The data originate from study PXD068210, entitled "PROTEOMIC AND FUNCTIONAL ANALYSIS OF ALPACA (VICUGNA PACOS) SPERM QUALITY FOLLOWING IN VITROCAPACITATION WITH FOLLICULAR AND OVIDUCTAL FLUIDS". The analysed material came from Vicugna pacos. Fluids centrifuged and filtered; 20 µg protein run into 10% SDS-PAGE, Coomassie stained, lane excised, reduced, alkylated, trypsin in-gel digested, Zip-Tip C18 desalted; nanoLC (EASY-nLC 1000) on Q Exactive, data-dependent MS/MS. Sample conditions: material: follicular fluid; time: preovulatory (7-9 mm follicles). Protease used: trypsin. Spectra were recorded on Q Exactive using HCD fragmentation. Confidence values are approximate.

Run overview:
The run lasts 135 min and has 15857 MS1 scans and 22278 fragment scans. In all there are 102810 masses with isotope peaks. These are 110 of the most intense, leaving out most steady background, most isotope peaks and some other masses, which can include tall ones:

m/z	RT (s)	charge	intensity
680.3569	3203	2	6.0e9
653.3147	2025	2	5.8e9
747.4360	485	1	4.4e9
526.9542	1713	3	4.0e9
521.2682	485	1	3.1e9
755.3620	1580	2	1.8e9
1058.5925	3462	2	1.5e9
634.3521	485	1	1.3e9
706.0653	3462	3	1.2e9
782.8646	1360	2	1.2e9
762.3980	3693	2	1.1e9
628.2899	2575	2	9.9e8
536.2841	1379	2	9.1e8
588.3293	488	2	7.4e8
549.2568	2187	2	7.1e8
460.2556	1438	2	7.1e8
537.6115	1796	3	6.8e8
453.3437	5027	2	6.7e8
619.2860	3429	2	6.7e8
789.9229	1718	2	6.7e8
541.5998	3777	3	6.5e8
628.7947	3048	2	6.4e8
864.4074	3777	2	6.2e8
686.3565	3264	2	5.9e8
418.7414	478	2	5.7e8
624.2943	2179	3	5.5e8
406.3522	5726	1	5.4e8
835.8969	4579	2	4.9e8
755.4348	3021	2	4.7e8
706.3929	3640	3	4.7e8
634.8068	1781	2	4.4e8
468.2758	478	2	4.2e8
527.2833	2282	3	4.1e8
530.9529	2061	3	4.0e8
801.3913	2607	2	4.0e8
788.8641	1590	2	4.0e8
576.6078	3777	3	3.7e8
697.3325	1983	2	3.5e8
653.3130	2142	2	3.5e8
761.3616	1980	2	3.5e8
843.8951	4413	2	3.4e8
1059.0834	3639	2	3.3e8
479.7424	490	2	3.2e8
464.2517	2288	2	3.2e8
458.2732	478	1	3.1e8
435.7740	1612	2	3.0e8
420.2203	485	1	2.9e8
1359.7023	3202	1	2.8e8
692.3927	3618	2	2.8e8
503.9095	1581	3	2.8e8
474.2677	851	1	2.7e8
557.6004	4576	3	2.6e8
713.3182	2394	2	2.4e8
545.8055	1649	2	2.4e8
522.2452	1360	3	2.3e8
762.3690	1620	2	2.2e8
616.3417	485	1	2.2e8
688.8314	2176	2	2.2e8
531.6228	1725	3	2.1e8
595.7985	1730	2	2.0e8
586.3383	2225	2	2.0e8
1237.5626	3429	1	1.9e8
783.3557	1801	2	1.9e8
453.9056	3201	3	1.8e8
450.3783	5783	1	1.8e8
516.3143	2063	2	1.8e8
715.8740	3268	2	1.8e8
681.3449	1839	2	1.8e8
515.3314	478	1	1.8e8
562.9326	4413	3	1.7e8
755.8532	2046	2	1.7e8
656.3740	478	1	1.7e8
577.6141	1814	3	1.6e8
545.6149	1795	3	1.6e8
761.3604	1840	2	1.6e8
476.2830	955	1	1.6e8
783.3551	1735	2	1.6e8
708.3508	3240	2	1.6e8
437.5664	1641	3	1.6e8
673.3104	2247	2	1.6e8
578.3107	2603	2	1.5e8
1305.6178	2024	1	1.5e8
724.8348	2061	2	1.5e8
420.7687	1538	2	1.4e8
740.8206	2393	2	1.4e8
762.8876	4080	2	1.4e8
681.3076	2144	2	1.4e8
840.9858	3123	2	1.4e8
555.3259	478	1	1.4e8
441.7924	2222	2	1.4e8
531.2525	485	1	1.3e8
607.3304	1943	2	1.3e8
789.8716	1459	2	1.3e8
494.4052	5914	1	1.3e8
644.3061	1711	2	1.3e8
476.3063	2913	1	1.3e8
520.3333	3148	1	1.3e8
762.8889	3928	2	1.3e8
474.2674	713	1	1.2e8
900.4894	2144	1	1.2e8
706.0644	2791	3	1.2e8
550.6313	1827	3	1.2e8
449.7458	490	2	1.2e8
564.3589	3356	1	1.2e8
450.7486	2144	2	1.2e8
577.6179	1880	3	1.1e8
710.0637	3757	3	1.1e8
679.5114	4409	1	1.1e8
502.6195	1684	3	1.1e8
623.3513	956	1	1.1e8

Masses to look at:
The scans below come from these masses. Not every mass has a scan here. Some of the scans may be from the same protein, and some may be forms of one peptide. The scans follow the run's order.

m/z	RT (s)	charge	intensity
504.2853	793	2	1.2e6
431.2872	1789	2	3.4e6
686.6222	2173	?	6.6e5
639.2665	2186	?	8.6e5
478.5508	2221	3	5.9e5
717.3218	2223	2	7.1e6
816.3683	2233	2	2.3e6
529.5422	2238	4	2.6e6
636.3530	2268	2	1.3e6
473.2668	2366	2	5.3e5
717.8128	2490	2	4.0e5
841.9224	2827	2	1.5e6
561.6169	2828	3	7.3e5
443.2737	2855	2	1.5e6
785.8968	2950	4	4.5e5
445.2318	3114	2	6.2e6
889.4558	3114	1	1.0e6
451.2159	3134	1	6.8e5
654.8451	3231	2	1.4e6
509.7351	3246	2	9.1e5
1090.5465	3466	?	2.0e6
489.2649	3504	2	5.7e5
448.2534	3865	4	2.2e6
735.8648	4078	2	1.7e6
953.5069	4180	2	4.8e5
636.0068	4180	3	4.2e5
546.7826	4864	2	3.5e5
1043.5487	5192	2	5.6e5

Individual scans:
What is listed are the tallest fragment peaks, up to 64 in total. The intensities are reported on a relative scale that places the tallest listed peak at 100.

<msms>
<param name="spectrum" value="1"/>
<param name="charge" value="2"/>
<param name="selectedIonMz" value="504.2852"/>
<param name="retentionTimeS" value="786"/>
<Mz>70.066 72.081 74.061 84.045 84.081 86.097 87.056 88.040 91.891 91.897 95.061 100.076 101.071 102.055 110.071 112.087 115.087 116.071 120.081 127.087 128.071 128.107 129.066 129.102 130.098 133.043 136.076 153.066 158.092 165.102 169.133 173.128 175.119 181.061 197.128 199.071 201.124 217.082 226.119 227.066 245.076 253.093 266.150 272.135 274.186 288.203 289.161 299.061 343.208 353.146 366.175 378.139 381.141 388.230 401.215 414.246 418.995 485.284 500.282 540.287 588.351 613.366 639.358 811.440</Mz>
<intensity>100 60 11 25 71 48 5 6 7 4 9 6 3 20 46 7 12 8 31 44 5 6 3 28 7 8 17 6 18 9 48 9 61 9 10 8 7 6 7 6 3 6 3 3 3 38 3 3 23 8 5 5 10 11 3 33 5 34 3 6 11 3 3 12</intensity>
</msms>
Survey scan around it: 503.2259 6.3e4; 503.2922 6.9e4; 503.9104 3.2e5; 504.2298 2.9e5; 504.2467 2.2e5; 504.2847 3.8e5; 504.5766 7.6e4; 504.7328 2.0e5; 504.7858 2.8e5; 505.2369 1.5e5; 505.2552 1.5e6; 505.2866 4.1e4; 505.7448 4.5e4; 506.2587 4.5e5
Proposed sequence: PVSAIHDIR [probable]
Peak assignments: y1 at 175.119; y2 at 288.203; y4 at 540.287; y7 at 811.440; b2 at 197.128; y1-NH3 at 158.092; b3-H2O at 266.150; a2 at 169.133; int(HD) at 253.093; int(IHD) at 366.175; P immonium at 70.066; V immonium at 72.081; L/I immonium at 86.097; D immonium at 88.040; H immonium at 110.071; R-NH3 immonium at 112.087

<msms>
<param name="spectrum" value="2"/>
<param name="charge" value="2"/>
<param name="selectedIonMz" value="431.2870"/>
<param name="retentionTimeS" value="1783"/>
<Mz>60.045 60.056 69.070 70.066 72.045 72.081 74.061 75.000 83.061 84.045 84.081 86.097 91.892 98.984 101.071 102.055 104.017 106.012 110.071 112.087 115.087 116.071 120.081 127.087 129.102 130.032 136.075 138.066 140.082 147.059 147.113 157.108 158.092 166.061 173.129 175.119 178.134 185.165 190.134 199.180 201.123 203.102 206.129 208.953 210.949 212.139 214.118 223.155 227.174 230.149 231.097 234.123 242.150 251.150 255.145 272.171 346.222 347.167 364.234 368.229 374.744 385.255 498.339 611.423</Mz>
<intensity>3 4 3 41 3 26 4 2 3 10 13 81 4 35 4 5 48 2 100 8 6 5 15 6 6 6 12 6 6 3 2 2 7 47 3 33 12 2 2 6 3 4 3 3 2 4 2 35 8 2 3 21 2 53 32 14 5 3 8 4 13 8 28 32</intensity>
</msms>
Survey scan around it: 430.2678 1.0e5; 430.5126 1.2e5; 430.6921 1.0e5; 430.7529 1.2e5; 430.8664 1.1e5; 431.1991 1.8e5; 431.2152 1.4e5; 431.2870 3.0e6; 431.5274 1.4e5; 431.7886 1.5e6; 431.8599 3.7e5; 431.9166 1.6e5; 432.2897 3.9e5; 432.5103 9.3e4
Proposed sequence: IHLLLPR [probable]
Peak assignments: y1 at 175.119; y2 at 272.171; y3 at 385.255; y4 at 498.339; y5 at 611.423; y6^2 at 374.744; b2 at 251.150; b3 at 364.234; y1-H2O at 157.108; y1-NH3 at 158.092; y2-NH3 at 255.145; y3-NH3 at 368.229; b3-H2O at 346.222; a2 at 223.155; int(LL-CO) at 199.180; int(LL) at 227.174; P immonium at 70.066; L/I immonium at 86.097; H immonium at 110.071; R-NH3 immonium at 112.087

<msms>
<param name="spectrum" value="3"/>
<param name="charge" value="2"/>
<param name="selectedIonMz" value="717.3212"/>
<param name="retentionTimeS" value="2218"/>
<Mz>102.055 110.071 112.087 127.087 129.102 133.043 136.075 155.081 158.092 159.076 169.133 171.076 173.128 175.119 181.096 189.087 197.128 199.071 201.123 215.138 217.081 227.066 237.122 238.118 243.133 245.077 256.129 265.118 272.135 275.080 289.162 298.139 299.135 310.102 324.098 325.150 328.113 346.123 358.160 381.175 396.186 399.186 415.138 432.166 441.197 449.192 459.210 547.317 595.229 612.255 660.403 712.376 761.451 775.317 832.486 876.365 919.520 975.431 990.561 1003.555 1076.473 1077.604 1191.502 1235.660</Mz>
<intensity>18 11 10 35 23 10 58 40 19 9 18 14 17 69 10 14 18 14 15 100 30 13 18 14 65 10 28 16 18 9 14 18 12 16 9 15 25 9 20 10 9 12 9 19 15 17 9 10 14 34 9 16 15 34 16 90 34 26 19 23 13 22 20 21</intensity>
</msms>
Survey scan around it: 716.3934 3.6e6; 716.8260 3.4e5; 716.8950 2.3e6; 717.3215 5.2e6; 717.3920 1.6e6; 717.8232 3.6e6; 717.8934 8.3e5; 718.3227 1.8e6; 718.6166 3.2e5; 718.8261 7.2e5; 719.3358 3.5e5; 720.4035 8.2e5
Proposed sequence: LEDTVTYYC[Carbamidomethyl]NR [secure]
Peak assignments: y1 at 175.119; y2 at 289.162; y3 at 449.192; y4 at 612.255; y5 at 775.317; y6 at 876.365; y7 at 975.431; y8 at 1076.473; y9 at 1191.502; b2 at 243.133; b3 at 358.160; b4 at 459.210; y1-NH3 at 158.092; y2-NH3 at 272.135; y3-NH3 at 432.166; y4-NH3 at 595.229; b4-H2O at 441.197; a2 at 215.138; int(TV-CO) at 173.128; int(DT-CO) at 189.087; int(DT-H2O) at 199.071; int(TV) at 201.123; int(DT) at 217.081; int(ED-H2O) at 227.066; int(TY-CO) at 237.122; int(ED) at 245.077; int(TY) at 265.118; int(C[Carbamidomethyl]N) at 275.080; int(YC[Carbamidomethyl]) at 324.098; int(EDT-H2O) at 328.113; int(EDT) at 346.123; E immonium at 102.055; R-NH3 immonium at 112.087; C(cam) immonium at 133.043; Y immonium at 136.075

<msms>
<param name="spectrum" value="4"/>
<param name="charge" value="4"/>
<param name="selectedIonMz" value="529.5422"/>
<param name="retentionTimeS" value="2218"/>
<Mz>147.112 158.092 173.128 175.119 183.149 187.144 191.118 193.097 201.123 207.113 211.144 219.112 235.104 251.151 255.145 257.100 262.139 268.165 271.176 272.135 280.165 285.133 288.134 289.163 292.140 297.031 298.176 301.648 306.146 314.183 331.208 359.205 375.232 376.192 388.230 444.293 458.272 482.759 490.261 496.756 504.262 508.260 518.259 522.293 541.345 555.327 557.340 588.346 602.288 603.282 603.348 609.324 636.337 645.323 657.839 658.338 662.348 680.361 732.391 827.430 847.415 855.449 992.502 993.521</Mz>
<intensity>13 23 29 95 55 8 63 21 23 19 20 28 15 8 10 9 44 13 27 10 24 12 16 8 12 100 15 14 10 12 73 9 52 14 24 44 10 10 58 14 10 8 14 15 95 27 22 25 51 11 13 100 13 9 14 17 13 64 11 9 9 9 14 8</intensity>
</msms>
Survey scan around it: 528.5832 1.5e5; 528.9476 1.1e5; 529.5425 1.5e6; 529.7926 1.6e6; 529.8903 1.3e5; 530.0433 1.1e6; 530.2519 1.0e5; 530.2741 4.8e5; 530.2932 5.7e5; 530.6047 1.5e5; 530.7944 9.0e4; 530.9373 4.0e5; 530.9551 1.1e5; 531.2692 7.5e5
Proposed sequence: unknown

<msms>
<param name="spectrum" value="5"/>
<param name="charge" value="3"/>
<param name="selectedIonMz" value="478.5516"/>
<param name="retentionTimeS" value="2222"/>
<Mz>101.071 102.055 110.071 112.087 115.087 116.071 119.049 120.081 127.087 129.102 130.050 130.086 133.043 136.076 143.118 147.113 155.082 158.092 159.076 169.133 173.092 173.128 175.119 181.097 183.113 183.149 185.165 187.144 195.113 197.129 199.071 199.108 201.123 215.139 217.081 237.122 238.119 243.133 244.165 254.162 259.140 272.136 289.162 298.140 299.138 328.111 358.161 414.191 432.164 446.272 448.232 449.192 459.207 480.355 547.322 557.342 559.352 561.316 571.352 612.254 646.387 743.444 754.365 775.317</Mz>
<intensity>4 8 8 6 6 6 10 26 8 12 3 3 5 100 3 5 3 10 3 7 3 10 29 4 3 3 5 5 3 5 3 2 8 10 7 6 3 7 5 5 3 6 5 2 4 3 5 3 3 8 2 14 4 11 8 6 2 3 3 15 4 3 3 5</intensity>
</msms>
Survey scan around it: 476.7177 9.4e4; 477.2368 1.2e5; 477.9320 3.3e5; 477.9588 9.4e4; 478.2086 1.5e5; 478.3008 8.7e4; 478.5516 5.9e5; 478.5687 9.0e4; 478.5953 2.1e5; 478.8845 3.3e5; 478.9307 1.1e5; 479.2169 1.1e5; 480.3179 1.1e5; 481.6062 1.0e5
The same neutral mass as scan 3, in a different charge state and at about the same time. Recurring here: that scan's b2, b3, b4, y1, y2, y3, y4 and y5.
Proposed sequence: LEDTVTYYC[Carbamidomethyl]NR [secure]
Peak assignments: y1 at 175.119; y2 at 289.162; y3 at 449.192; y4 at 612.254; y5 at 775.317; b2 at 243.133; b3 at 358.161; b4 at 459.207; y1-NH3 at 158.092; y2-NH3 at 272.136; y3-NH3 at 432.164; a2 at 215.139; int(TV-CO) at 173.128; int(TV-H2O) at 183.113; int(DT-H2O) at 199.071; int(TV) at 201.123; int(DT) at 217.081; E immonium at 102.055; R-NH3 immonium at 112.087; C(cam) immonium at 133.043; Y immonium at 136.076

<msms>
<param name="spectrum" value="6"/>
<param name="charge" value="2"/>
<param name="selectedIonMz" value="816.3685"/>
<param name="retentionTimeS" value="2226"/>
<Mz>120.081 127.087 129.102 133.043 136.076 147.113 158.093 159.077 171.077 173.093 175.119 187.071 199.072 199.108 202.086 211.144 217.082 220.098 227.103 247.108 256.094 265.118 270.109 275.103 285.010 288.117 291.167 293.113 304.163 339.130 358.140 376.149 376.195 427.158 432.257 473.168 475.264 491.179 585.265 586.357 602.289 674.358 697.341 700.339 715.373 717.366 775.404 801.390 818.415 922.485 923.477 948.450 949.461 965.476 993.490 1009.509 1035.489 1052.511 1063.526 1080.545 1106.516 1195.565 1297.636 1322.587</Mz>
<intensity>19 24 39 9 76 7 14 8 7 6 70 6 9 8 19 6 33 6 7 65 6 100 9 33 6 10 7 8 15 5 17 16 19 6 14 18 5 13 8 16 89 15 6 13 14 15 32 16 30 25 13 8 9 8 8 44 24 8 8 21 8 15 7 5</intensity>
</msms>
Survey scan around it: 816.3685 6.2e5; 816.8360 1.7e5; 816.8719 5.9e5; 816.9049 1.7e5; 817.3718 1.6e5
Proposed sequence: unknown

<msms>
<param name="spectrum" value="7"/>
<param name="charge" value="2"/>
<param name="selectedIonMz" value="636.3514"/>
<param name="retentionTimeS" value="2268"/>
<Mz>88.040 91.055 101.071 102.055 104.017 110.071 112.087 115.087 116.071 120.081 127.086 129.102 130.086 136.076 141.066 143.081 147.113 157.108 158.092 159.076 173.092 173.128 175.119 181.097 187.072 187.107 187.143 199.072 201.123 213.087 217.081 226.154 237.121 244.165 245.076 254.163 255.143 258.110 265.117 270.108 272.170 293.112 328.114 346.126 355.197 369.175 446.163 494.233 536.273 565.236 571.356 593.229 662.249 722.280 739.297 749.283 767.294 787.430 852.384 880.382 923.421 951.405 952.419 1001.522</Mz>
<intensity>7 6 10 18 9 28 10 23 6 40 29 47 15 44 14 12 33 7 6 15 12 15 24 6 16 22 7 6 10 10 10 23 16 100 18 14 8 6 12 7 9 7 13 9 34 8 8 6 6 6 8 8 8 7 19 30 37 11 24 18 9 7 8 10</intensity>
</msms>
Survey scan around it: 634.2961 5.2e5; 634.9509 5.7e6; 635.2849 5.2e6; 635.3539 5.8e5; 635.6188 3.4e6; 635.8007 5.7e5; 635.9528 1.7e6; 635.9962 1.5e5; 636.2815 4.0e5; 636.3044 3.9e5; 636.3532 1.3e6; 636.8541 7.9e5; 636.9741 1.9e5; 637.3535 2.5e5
Proposed sequence: [Carbamyl]-VKDVSEVVTPR [outside chance]; alternatively VK[Carbamyl]DVSEVVTPR [outside chance]
Peak assignments under the best match: y1 at 175.119; y2 at 272.170; y5 at 571.356; y7 at 787.430; y9 at 1001.522; b1 at 143.081; y1-H2O at 157.108; y1-NH3 at 158.092; y2-H2O at 254.163; y2-NH3 at 255.143; b3-NH3 at 369.175; a1 at 115.087; D immonium at 88.040; E immonium at 102.055; R-NH3 immonium at 112.087

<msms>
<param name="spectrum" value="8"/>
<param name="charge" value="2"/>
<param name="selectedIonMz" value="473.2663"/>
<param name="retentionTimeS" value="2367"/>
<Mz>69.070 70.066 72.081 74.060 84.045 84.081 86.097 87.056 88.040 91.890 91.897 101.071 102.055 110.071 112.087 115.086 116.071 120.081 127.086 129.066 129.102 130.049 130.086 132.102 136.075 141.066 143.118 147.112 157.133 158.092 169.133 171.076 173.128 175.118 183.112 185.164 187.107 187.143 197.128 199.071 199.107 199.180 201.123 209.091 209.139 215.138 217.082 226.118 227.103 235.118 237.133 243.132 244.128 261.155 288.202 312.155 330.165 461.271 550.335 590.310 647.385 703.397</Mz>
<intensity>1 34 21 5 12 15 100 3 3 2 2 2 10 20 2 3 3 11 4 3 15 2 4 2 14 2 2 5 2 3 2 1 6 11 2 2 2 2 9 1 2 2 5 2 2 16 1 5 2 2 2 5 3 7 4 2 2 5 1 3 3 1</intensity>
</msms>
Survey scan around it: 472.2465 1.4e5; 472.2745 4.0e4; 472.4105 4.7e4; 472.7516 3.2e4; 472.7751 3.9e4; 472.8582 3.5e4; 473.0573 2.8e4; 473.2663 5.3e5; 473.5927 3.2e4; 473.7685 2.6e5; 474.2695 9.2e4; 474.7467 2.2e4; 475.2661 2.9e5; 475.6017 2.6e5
Proposed sequence: ELLESLNK [secure]
Peak assignments: y1 at 147.112; y2 at 261.155; y4 at 461.271; y5 at 590.310; y6 at 703.397; b2 at 243.132; y1-H2O at 129.102; y1-NH3 at 130.086; y2-NH3 at 244.128; a1 at 102.055; a2 at 215.138; int(LES-H2O) at 312.155; int(LES) at 330.165; E-H2O immonium at 84.045; K-NH3 immonium at 84.081; L/I immonium at 86.097; N immonium at 87.056

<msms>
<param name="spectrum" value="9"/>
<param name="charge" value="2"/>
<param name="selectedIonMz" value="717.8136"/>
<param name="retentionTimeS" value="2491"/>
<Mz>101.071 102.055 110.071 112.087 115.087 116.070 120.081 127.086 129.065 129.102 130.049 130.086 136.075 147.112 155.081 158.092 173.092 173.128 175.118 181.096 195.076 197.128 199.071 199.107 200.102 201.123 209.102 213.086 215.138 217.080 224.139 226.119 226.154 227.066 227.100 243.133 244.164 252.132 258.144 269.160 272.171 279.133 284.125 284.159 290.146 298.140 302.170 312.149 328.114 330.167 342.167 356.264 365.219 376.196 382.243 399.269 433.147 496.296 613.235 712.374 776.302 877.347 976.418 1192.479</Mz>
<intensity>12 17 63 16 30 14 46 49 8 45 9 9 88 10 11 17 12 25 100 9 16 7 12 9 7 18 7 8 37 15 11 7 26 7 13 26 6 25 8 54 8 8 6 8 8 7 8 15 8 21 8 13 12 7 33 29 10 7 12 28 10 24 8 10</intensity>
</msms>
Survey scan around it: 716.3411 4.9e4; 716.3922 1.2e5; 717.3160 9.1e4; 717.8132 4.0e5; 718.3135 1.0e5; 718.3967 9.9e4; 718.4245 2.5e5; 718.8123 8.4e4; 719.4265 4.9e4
Against scan 5, this peptide measures about 0.98 Da heavier. The peaks in common include that scan's b2 and y1. Shifted by that mass: that scan's y2 to 290.146, y4 to 613.235, y5 to 776.302.
Proposed sequence: LEDTVTYYC[Carbamidomethyl]N[Deamidated]R [secure]
Peak assignments: y1 at 175.118; y2 at 290.146; y4 at 613.235; y5 at 776.302; y6 at 877.347; y7 at 976.418; y9 at 1192.479; b2 at 243.133; y1-NH3 at 158.092; y3-NH3 at 433.147; a2 at 215.138; a3 at 330.167; int(TVT-H2O) at 284.159; int(TVT) at 302.170; E immonium at 102.055; R-NH3 immonium at 112.087; Y immonium at 136.075

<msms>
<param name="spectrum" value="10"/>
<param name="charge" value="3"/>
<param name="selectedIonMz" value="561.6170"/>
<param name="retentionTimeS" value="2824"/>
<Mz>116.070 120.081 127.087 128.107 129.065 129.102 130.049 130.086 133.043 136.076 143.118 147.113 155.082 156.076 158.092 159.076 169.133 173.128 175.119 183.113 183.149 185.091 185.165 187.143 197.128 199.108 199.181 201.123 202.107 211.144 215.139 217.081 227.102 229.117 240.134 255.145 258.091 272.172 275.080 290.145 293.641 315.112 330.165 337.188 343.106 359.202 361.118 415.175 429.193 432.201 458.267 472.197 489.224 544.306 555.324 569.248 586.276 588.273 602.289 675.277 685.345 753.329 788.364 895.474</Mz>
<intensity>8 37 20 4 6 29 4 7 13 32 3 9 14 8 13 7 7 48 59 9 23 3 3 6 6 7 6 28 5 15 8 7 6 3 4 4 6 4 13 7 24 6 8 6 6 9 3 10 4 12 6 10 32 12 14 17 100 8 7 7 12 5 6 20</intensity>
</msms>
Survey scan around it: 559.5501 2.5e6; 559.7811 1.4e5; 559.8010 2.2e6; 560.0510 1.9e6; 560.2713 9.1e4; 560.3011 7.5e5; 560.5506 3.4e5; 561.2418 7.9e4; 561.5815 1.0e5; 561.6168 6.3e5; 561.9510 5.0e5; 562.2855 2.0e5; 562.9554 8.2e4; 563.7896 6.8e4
Proposed sequence: TVEAC[Carbamidomethyl]NLPIVPGPC[Carbamidomethyl]R [secure]
Peak assignments: y1 at 175.119; y3 at 432.201; y4 at 489.224; y5 at 586.276; y5^2 at 293.641; y6 at 685.345; y8 at 895.474; b2 at 201.123; b3 at 330.165; b6 at 675.277; b7 at 788.364; y1-NH3 at 158.092; y3-NH3 at 415.175; y4-NH3 at 472.197; y5-NH3 at 569.248; b2-H2O at 183.113; a2 at 173.128; int(PG-CO) at 127.087; int(PG) at 155.082; int(VP-CO) at 169.133; int(LP-CO) at 183.149; int(VP) at 197.128; int(LP) at 211.144; int(VE) at 229.117; int(PC[Carbamidomethyl]) at 258.091; int(C[Carbamidomethyl]N) at 275.080; int(GPC[Carbamidomethyl]) at 315.112; int(EAC[Carbamidomethyl]-H2O) at 343.106; int(EAC[Carbamidomethyl]) at 361.118; C(cam) immonium at 133.043

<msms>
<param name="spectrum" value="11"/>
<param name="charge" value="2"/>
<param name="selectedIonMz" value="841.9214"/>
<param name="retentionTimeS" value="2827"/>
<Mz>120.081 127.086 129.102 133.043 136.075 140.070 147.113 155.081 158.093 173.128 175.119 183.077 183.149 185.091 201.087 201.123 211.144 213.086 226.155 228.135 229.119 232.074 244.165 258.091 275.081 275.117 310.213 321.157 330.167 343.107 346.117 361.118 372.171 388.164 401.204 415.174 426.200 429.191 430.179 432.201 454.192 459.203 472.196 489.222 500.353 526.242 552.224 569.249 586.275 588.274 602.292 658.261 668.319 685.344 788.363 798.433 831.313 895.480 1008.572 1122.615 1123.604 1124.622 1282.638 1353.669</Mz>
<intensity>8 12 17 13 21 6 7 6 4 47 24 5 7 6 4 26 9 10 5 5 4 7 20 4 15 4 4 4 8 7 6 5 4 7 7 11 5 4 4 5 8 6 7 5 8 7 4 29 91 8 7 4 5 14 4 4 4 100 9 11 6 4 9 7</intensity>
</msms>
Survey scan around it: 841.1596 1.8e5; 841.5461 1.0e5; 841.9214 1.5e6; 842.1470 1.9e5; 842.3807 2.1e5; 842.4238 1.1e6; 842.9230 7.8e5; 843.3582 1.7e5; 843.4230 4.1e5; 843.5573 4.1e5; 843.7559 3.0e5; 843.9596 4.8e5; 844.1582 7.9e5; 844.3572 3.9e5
The same neutral mass as scan 10, in a different charge state and at about the same time. Shared peaks include that scan's b3, b7, y1, y3, y4, y5, y6 and y8.
Proposed sequence: TVEAC[Carbamidomethyl]NLPIVPGPC[Carbamidomethyl]R [secure]
Peak assignments: y1 at 175.119; y3 at 432.201; y4 at 489.222; y5 at 586.275; y6 at 685.344; y7 at 798.433; y8 at 895.480; y9 at 1008.572; y10 at 1122.615; y11 at 1282.638; y12 at 1353.669; b2 at 201.123; b3 at 330.167; b4 at 401.204; b7 at 788.363; y1-NH3 at 158.093; y3-NH3 at 415.174; y4-NH3 at 472.196; y5-NH3 at 569.249; y6-NH3 at 668.319; a2 at 173.128; int(PG-CO) at 127.086; int(PG) at 155.081; int(EA-H2O) at 183.077; int(LP-CO) at 183.149; int(EA) at 201.087; int(LP) at 211.144; int(NL) at 228.135; int(VE) at 229.119; int(AC[Carbamidomethyl]) at 232.074; int(PC[Carbamidomethyl]) at 258.091; int(C[Carbamidomethyl]N) at 275.081; int(PIV) at 310.213; int(EAC[Carbamidomethyl]-H2O) at 343.107; int(AC[Carbamidomethyl]N) at 346.117; int(EAC[Carbamidomethyl]) at 361.118; int(C[Carbamidomethyl]NL) at 388.164; int(AC[Carbamidomethyl]NL) at 459.203; C(cam) immonium at 133.043

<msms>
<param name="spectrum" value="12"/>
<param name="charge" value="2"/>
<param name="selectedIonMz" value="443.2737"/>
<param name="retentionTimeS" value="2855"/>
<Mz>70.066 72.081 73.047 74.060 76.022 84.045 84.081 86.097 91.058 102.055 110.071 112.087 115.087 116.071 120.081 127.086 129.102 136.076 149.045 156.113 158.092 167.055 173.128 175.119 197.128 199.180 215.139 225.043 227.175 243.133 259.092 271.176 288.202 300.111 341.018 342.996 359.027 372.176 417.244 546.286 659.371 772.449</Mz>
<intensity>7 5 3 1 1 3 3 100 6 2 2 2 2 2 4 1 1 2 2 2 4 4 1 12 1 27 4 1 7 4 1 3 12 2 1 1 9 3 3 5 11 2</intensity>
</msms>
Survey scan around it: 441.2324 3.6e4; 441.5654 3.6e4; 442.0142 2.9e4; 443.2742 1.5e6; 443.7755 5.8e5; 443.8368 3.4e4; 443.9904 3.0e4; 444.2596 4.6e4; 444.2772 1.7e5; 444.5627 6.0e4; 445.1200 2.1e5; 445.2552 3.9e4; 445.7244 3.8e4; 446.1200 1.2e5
Proposed sequence: LLLQ[Deamidated]EIR [secure]
Peak assignments: y1 at 175.119; y2 at 288.202; y3 at 417.244; y4 at 546.286; y5 at 659.371; y6 at 772.449; b2 at 227.175; y1-NH3 at 158.092; y2-NH3 at 271.176; a2 at 199.180; int(LQ[Deamidated]-CO) at 215.139; int(LQ[Deamidated]) at 243.133; int(Q[Deamidated]E) at 259.092; int(LQ[Deamidated]E) at 372.176; E-H2O immonium at 84.045; L/I immonium at 86.097; E immonium at 102.055; R-NH3 immonium at 112.087

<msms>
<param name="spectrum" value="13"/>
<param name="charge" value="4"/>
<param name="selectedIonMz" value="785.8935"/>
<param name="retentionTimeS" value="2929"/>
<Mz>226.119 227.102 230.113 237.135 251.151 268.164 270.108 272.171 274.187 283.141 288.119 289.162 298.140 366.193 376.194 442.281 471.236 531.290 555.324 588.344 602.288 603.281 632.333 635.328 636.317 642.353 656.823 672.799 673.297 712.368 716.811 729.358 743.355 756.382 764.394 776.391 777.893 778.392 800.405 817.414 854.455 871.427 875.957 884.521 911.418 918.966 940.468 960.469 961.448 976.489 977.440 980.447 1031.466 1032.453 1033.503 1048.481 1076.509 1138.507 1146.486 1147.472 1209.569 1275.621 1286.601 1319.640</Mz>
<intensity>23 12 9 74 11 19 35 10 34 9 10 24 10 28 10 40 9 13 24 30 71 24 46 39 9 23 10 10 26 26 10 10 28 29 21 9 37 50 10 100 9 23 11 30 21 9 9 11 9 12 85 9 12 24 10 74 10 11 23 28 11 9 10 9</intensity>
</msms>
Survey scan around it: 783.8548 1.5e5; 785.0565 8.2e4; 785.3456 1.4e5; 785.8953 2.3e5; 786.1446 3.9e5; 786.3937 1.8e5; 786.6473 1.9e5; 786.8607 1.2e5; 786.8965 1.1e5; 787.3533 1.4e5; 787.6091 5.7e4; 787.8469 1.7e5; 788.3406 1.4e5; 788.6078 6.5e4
Proposed sequence: no reliable match

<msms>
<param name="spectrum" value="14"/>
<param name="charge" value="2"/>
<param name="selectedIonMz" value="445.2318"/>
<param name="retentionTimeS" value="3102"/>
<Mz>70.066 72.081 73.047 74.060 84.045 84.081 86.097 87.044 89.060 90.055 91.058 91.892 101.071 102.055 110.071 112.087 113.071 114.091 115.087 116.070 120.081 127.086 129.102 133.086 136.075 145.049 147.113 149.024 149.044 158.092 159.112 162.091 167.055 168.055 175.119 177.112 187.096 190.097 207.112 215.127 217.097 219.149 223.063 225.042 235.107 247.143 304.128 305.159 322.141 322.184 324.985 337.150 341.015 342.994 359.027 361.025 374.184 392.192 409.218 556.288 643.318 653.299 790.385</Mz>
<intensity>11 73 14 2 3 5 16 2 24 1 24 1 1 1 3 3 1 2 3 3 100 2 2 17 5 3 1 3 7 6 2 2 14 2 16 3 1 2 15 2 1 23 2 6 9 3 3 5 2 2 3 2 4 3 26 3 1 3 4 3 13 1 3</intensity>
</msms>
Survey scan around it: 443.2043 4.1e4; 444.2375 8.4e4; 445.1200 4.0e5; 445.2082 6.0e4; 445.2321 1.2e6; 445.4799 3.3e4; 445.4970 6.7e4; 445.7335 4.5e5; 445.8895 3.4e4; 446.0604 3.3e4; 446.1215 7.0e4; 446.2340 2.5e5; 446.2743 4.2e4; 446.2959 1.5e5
Proposed sequence: VFSFSFR [secure]
Peak assignments: y1 at 175.119; y2 at 322.184; y3 at 409.218; y4 at 556.288; y5 at 643.318; y6 at 790.385; b2 at 247.143; y1-NH3 at 158.092; y2-NH3 at 305.159; y3-NH3 at 392.192; a2 at 219.149; int(FS-CO) at 207.112; int(FS-H2O) at 217.097; int(FS) at 235.107; int(SFS-H2O) at 304.128; int(SFS) at 322.141; V immonium at 72.081; R-NH3 immonium at 112.087; F immonium at 120.081

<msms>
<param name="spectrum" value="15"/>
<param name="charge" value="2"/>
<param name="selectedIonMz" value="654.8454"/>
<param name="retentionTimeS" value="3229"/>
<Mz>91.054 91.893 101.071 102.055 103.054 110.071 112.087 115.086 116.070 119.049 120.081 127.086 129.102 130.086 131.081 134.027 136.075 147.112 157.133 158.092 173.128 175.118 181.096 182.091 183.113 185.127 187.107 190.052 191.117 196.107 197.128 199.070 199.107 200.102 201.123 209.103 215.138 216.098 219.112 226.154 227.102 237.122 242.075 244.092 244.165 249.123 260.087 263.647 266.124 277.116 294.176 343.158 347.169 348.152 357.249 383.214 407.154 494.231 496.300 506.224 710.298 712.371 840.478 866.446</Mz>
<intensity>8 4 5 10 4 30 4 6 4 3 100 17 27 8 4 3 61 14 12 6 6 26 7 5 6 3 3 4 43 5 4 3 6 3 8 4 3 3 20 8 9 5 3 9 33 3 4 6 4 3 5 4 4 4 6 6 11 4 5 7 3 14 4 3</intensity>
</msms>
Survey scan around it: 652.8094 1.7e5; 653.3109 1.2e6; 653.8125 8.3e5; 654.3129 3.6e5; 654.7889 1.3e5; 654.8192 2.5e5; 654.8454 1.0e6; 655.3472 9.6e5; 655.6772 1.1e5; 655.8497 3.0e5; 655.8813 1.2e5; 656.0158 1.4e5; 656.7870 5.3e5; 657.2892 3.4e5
Proposed sequence: AFEVNEYVLPK [secure]
Peak assignments: y1 at 147.112; y2 at 244.165; y3 at 357.249; b2 at 219.112; b3 at 348.152; y1-H2O at 129.102; y1-NH3 at 130.086; y2-H2O at 226.154; a2 at 191.117; int(NE-CO) at 216.098; int(NE) at 244.092; int(FE-CO) at 249.123; int(FE) at 277.116; int(EVN) at 343.158; int(NEY) at 407.154; int(VNEY) at 506.224; E immonium at 102.055; F immonium at 120.081; Y immonium at 136.075

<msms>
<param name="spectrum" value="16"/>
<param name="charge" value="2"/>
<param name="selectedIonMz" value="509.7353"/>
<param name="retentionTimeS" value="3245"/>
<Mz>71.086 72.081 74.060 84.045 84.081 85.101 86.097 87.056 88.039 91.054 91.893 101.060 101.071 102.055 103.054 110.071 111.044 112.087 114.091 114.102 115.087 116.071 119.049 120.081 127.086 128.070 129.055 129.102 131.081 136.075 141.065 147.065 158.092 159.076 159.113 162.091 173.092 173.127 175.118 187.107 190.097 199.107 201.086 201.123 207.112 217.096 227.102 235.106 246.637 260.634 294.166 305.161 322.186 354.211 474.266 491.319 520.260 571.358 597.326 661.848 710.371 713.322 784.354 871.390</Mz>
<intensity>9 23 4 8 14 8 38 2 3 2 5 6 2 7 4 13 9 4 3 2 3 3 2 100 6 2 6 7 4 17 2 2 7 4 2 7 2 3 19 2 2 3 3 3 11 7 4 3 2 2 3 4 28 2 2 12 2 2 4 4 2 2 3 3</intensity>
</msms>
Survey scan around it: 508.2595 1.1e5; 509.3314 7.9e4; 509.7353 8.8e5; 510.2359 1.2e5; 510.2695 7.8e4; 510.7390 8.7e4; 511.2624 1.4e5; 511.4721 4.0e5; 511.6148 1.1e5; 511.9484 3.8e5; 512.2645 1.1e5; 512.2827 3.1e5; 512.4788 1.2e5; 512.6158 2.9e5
Proposed sequence: FSAEFDFR [secure]
Peak assignments: y1 at 175.118; y2 at 322.186; y5 at 713.322; y6 at 784.354; y7 at 871.390; b2 at 235.106; y1-NH3 at 158.092; y2-NH3 at 305.161; b2-H2O at 217.096; a2 at 207.112; E-H2O immonium at 84.045; D immonium at 88.039; E immonium at 102.055; R-NH3 immonium at 112.087; F immonium at 120.081

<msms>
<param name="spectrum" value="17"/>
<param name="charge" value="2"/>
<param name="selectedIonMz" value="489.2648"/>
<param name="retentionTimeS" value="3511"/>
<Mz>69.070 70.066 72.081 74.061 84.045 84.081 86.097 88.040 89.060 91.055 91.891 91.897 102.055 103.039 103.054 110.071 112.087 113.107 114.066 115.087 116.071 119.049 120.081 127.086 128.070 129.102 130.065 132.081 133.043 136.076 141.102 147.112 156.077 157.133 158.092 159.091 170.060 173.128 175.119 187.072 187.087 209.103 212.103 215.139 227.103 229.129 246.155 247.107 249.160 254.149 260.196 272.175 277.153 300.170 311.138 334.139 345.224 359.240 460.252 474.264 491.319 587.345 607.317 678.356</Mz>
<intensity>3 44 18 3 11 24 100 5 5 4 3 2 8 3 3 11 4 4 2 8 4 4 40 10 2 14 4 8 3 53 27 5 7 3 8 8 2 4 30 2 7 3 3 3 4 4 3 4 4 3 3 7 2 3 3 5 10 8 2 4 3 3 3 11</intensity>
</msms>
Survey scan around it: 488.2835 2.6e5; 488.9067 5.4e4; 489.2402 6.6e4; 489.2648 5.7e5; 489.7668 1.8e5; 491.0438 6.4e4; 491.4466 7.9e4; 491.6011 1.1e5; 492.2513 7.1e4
Proposed sequence: LWAFDAVR [probable]
Peak assignments: y1 at 175.119; y3 at 345.224; y4 at 460.252; y5 at 607.317; y6 at 678.356; b2 at 300.170; y1-NH3 at 158.092; a2 at 272.175; int(AFD) at 334.139; V immonium at 72.081; L/I immonium at 86.097; D immonium at 88.040; R-NH3 immonium at 112.087; F immonium at 120.081; W immonium at 159.091

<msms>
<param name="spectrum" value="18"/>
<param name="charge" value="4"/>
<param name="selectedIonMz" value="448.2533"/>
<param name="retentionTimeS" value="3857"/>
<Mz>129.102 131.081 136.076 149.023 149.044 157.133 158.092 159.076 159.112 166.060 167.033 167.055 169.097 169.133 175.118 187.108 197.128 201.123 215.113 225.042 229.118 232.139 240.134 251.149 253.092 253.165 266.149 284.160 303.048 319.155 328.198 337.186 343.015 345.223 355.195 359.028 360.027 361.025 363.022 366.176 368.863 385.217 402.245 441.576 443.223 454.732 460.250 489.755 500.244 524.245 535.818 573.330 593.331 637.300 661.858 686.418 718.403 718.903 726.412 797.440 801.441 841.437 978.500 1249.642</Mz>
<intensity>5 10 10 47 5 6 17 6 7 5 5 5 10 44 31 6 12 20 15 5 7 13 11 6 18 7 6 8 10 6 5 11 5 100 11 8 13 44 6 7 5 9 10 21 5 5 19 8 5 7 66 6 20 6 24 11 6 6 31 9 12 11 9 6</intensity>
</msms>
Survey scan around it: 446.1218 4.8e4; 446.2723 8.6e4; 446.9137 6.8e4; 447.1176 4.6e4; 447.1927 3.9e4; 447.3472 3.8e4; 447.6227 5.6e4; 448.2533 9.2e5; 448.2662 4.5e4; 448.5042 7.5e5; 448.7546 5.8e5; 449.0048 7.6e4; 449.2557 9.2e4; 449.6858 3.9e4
Proposed sequence: PVSAIHDIRDLLDIGR [secure]
Peak assignments: y1 at 175.118; y2 at 232.139; y3 at 345.223; y4 at 460.250; y5 at 573.330; y6 at 686.418; y7 at 801.441; y9^2 at 535.818; y10^2 at 593.331; y11^2 at 661.858; y11^3 at 441.576; y12^2 at 718.403; y14^2 at 797.440; b2 at 197.128; b3 at 284.160; b4 at 355.195; b10^3 at 368.863; y1-NH3 at 158.092; y2-NH3 at 215.113; y3-NH3 at 328.198; y4-NH3 at 443.223; b3-H2O at 266.149; b4-H2O at 337.186; a2 at 169.133; int(SA-CO) at 131.081; int(SA) at 159.076; int(VS-CO) at 159.112; int(VS-H2O) at 169.097; int(VS) at 187.108; int(DI-CO) at 201.123; int(DI) at 229.118; int(IH) at 251.149; int(HD) at 253.092; int(IHD) at 366.176; int(DIR) at 385.217; int(DIRD) at 500.244; y12^2 M+1 at 718.903

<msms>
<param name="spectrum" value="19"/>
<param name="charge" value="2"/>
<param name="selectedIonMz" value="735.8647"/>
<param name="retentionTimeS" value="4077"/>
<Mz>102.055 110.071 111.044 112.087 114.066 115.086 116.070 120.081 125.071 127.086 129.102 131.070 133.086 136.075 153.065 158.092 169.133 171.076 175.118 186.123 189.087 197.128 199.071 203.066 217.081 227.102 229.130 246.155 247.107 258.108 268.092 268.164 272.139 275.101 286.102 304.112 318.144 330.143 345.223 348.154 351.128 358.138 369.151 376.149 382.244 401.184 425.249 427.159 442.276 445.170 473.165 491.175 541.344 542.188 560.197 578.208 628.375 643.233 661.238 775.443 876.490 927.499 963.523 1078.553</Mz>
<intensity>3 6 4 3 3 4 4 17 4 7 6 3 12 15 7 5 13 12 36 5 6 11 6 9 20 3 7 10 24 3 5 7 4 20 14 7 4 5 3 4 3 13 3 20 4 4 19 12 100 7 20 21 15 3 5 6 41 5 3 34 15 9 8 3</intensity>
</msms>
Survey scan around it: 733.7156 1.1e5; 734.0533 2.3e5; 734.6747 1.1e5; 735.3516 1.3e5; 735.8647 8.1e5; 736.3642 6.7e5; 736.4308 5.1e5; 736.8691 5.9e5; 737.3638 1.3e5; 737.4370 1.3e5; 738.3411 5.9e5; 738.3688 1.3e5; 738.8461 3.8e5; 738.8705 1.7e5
Proposed sequence: QYTDSTFSVPVAR [secure]
Peak assignments: y1 at 175.118; y2 at 246.155; y3 at 345.223; y4 at 442.276; y5 at 541.344; y6 at 628.375; y7 at 775.443; y8 at 876.490; y9 at 963.523; y10 at 1078.553; y1-NH3 at 158.092; y2-NH3 at 229.130; y4-NH3 at 425.249; b2-NH3 at 275.101; b3-NH3 at 376.149; b4-NH3 at 491.175; b5-NH3 at 578.208; int(VP-CO) at 169.133; int(ST-H2O) at 171.076; int(ST) at 189.087; int(VP) at 197.128; int(TD-H2O) at 199.071; int(DS) at 203.066; int(TD) at 217.081; int(PVA) at 268.164; int(TDS-H2O) at 286.102; int(TDS) at 304.112; R-NH3 immonium at 112.087; F immonium at 120.081; Y immonium at 136.075

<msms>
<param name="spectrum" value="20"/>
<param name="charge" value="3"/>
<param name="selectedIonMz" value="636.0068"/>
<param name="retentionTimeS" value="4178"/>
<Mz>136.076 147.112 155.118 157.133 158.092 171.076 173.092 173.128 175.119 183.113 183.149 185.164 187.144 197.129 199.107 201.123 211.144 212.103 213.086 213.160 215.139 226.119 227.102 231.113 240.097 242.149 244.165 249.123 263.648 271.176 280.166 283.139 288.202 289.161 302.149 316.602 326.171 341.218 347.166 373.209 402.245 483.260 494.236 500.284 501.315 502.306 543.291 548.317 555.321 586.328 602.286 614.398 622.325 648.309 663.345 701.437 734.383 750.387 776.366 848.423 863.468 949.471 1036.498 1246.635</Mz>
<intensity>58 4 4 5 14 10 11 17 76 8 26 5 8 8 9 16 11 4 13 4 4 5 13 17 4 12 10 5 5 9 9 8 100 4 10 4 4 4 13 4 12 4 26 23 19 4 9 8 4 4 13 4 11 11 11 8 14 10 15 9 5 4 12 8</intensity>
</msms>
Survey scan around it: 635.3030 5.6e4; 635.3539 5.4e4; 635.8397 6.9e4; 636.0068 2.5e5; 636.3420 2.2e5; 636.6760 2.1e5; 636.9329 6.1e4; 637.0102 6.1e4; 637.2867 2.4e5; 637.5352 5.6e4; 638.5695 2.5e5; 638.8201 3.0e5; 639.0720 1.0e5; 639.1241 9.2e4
Proposed sequence: AGLFTAVPLSTNAYPDLR [secure]
Peak assignments: y1 at 175.119; y2 at 288.202; y4 at 500.284; y5 at 663.345; y6 at 734.383; y7 at 848.423; y8 at 949.471; y9 at 1036.498; y11 at 1246.635; b3 at 242.149; y1-NH3 at 158.092; y2-NH3 at 271.176; y4-NH3 at 483.260; b6-H2O at 543.291; int(TA) at 173.092; int(LS-CO) at 173.128; int(LS-H2O) at 183.113; int(PL-CO) at 183.149; int(VP) at 197.129; int(LS) at 201.123; int(PL) at 211.144; int(PD) at 213.086; int(FT-H2O) at 231.113; int(FT) at 249.123; int(PDL) at 326.171; Y immonium at 136.076

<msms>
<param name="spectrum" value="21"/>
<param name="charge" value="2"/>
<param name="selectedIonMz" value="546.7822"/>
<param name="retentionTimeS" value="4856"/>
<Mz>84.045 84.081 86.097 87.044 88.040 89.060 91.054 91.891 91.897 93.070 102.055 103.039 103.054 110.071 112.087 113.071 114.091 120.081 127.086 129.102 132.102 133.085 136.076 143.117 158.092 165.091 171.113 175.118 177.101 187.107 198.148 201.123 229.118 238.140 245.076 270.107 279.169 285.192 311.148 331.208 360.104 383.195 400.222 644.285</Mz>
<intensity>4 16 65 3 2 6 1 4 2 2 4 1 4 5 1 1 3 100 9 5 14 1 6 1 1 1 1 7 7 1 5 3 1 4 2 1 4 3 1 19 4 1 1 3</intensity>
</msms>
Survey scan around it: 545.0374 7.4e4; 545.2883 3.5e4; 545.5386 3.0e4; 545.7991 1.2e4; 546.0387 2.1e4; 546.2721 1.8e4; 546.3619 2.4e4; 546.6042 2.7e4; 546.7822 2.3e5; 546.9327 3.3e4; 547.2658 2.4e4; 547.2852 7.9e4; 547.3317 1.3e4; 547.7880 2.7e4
Proposed sequence: LK[Carbamyl]DEDLGFL [uncertain]; alternatively [Carbamyl]-LKDEDLGFL [outside chance]
Peak assignments under the best match: y1 at 132.102; y2 at 279.169; b2 at 285.192; b3 at 400.222; b5 at 644.285; y1-H2O at 114.091; b3-NH3 at 383.195; int(LG-CO) at 143.117; int(LG) at 171.113; int(DL-CO) at 201.123; int(DL) at 229.118; int(DE) at 245.076; int(DED) at 360.104; E-H2O immonium at 84.045; L/I immonium at 86.097; D immonium at 88.040; E immonium at 102.055; F immonium at 120.081

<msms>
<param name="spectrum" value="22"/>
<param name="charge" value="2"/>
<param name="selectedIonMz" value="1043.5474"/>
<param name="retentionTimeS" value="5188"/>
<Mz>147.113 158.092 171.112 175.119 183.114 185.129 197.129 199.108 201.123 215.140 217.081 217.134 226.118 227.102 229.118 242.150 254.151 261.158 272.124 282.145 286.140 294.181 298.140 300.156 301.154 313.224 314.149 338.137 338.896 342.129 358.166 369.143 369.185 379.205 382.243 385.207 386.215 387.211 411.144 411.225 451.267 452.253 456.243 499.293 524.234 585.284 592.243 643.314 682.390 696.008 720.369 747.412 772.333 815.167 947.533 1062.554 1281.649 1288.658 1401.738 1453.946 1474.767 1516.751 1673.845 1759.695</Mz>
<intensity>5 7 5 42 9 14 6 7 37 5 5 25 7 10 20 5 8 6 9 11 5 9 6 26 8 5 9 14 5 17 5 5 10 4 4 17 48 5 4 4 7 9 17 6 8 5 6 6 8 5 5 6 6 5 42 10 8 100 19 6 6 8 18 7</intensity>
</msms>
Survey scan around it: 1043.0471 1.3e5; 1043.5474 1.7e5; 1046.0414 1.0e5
Proposed sequence: EVALGVDIPEDSIFTLPNR via the M+1 peak [secure]
Peak assignments: y1 at 175.119; y3 at 386.215; y4 at 499.293; y6 at 747.412; y8 at 947.533; y9 at 1062.554; y11 at 1288.658; y12 at 1401.738; y13 at 1516.751; b2 at 229.118; b3 at 300.156; y1-NH3 at 158.092; y3-NH3 at 369.185; b3-H2O at 282.145; b5-H2O at 452.253; a2 at 201.123; int(VA) at 171.112; int(AL) at 185.129; int(TL-H2O) at 197.129; int(PE-CO) at 199.108; int(TL) at 215.140; int(PE) at 227.102; int(ALG) at 242.150; int(IF) at 261.158; int(GVD) at 272.124; int(PED) at 342.129; int(LGVD) at 385.207

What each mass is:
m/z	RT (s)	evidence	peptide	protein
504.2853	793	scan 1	PVSAIHDIR	CFB
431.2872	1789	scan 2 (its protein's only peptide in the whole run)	IHLLLPR	Serpin A3-8-like (A0ABM5DGR5) (rests on one peptide)
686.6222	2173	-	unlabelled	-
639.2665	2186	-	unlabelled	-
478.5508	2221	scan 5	LEDTVTYYC[Carbamidomethyl]NR	CFB
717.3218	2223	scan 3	LEDTVTYYC[Carbamidomethyl]NR	CFB
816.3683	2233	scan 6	unlabelled	-
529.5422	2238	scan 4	unlabelled	-
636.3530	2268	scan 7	[Carbamyl]-VKDVSEVVTPR (only a guess)	CFB, if the peptide is right
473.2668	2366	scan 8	ELLESLNK	Pregnancy zone protein-like (A0A6J0B017)
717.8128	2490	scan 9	LEDTVTYYC[Carbamidomethyl]N[Deamidated]R	CFB
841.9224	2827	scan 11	TVEAC[Carbamidomethyl]NLPIVPGPC[Carbamidomethyl]R	AMBP
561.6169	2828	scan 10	TVEAC[Carbamidomethyl]NLPIVPGPC[Carbamidomethyl]R	AMBP
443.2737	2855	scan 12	LLLQ[Deamidated]EIR	Pregnancy zone protein-like (A0A6J0B017)
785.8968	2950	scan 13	unlabelled	-
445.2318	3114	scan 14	VFSFSFR	Pregnancy zone protein-like (A0A6J0B017)
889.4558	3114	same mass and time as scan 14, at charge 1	VFSFSFR	Pregnancy zone protein-like (A0A6J0B017)
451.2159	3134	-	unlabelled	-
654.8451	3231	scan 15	AFEVNEYVLPK	Pregnancy zone protein-like (A0A6J0B017)
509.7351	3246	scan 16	FSAEFDFR	PROS1
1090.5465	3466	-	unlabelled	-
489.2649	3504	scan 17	LWAFDAVR	AMBP
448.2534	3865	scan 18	PVSAIHDIRDLLDIGR	CFB
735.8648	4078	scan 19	QYTDSTFSVPVAR	Ceruloplasmin (A0A6J0AHM4)
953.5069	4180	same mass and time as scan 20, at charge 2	AGLFTAVPLSTNAYPDLR	PROS1
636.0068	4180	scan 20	AGLFTAVPLSTNAYPDLR	PROS1
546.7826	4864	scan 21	LK[Carbamyl]DEDLGFL (only a guess)	CFB, if the peptide is right
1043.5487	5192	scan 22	EVALGVDIPEDSIFTLPNR via the M+1 peak	AMBP

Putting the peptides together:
- Scans 1, 3, 5, 9 and 18: 3 peptides of Complement factor B (CFB, A0A6I9ILQ5). These scans cover residues 183-193 and 398-413 of its 763 residues. Scans 7 and 21 may belong here too.
- Scans 8, 12, 14 and 15: 4 peptides of Pregnancy zone protein-like (LOC102529833, A0A6J0B017). These scans cover residues 216-226, 522-528, 1167-1174 and 1300-1306 of its 1477 residues.
- Scans 10, 11, 17 and 22: 3 peptides of Protein AMBP (AMBP, A0A6I9IF74). These scans cover residues 167-185, 283-297 and 302-309 of its 352 residues.
- Scans 16 and 20: 2 peptides of Vitamin K-dependent protein S (PROS1, A0A6I9IPS7). These scans cover residues 193-210 and 422-429 of its 774 residues.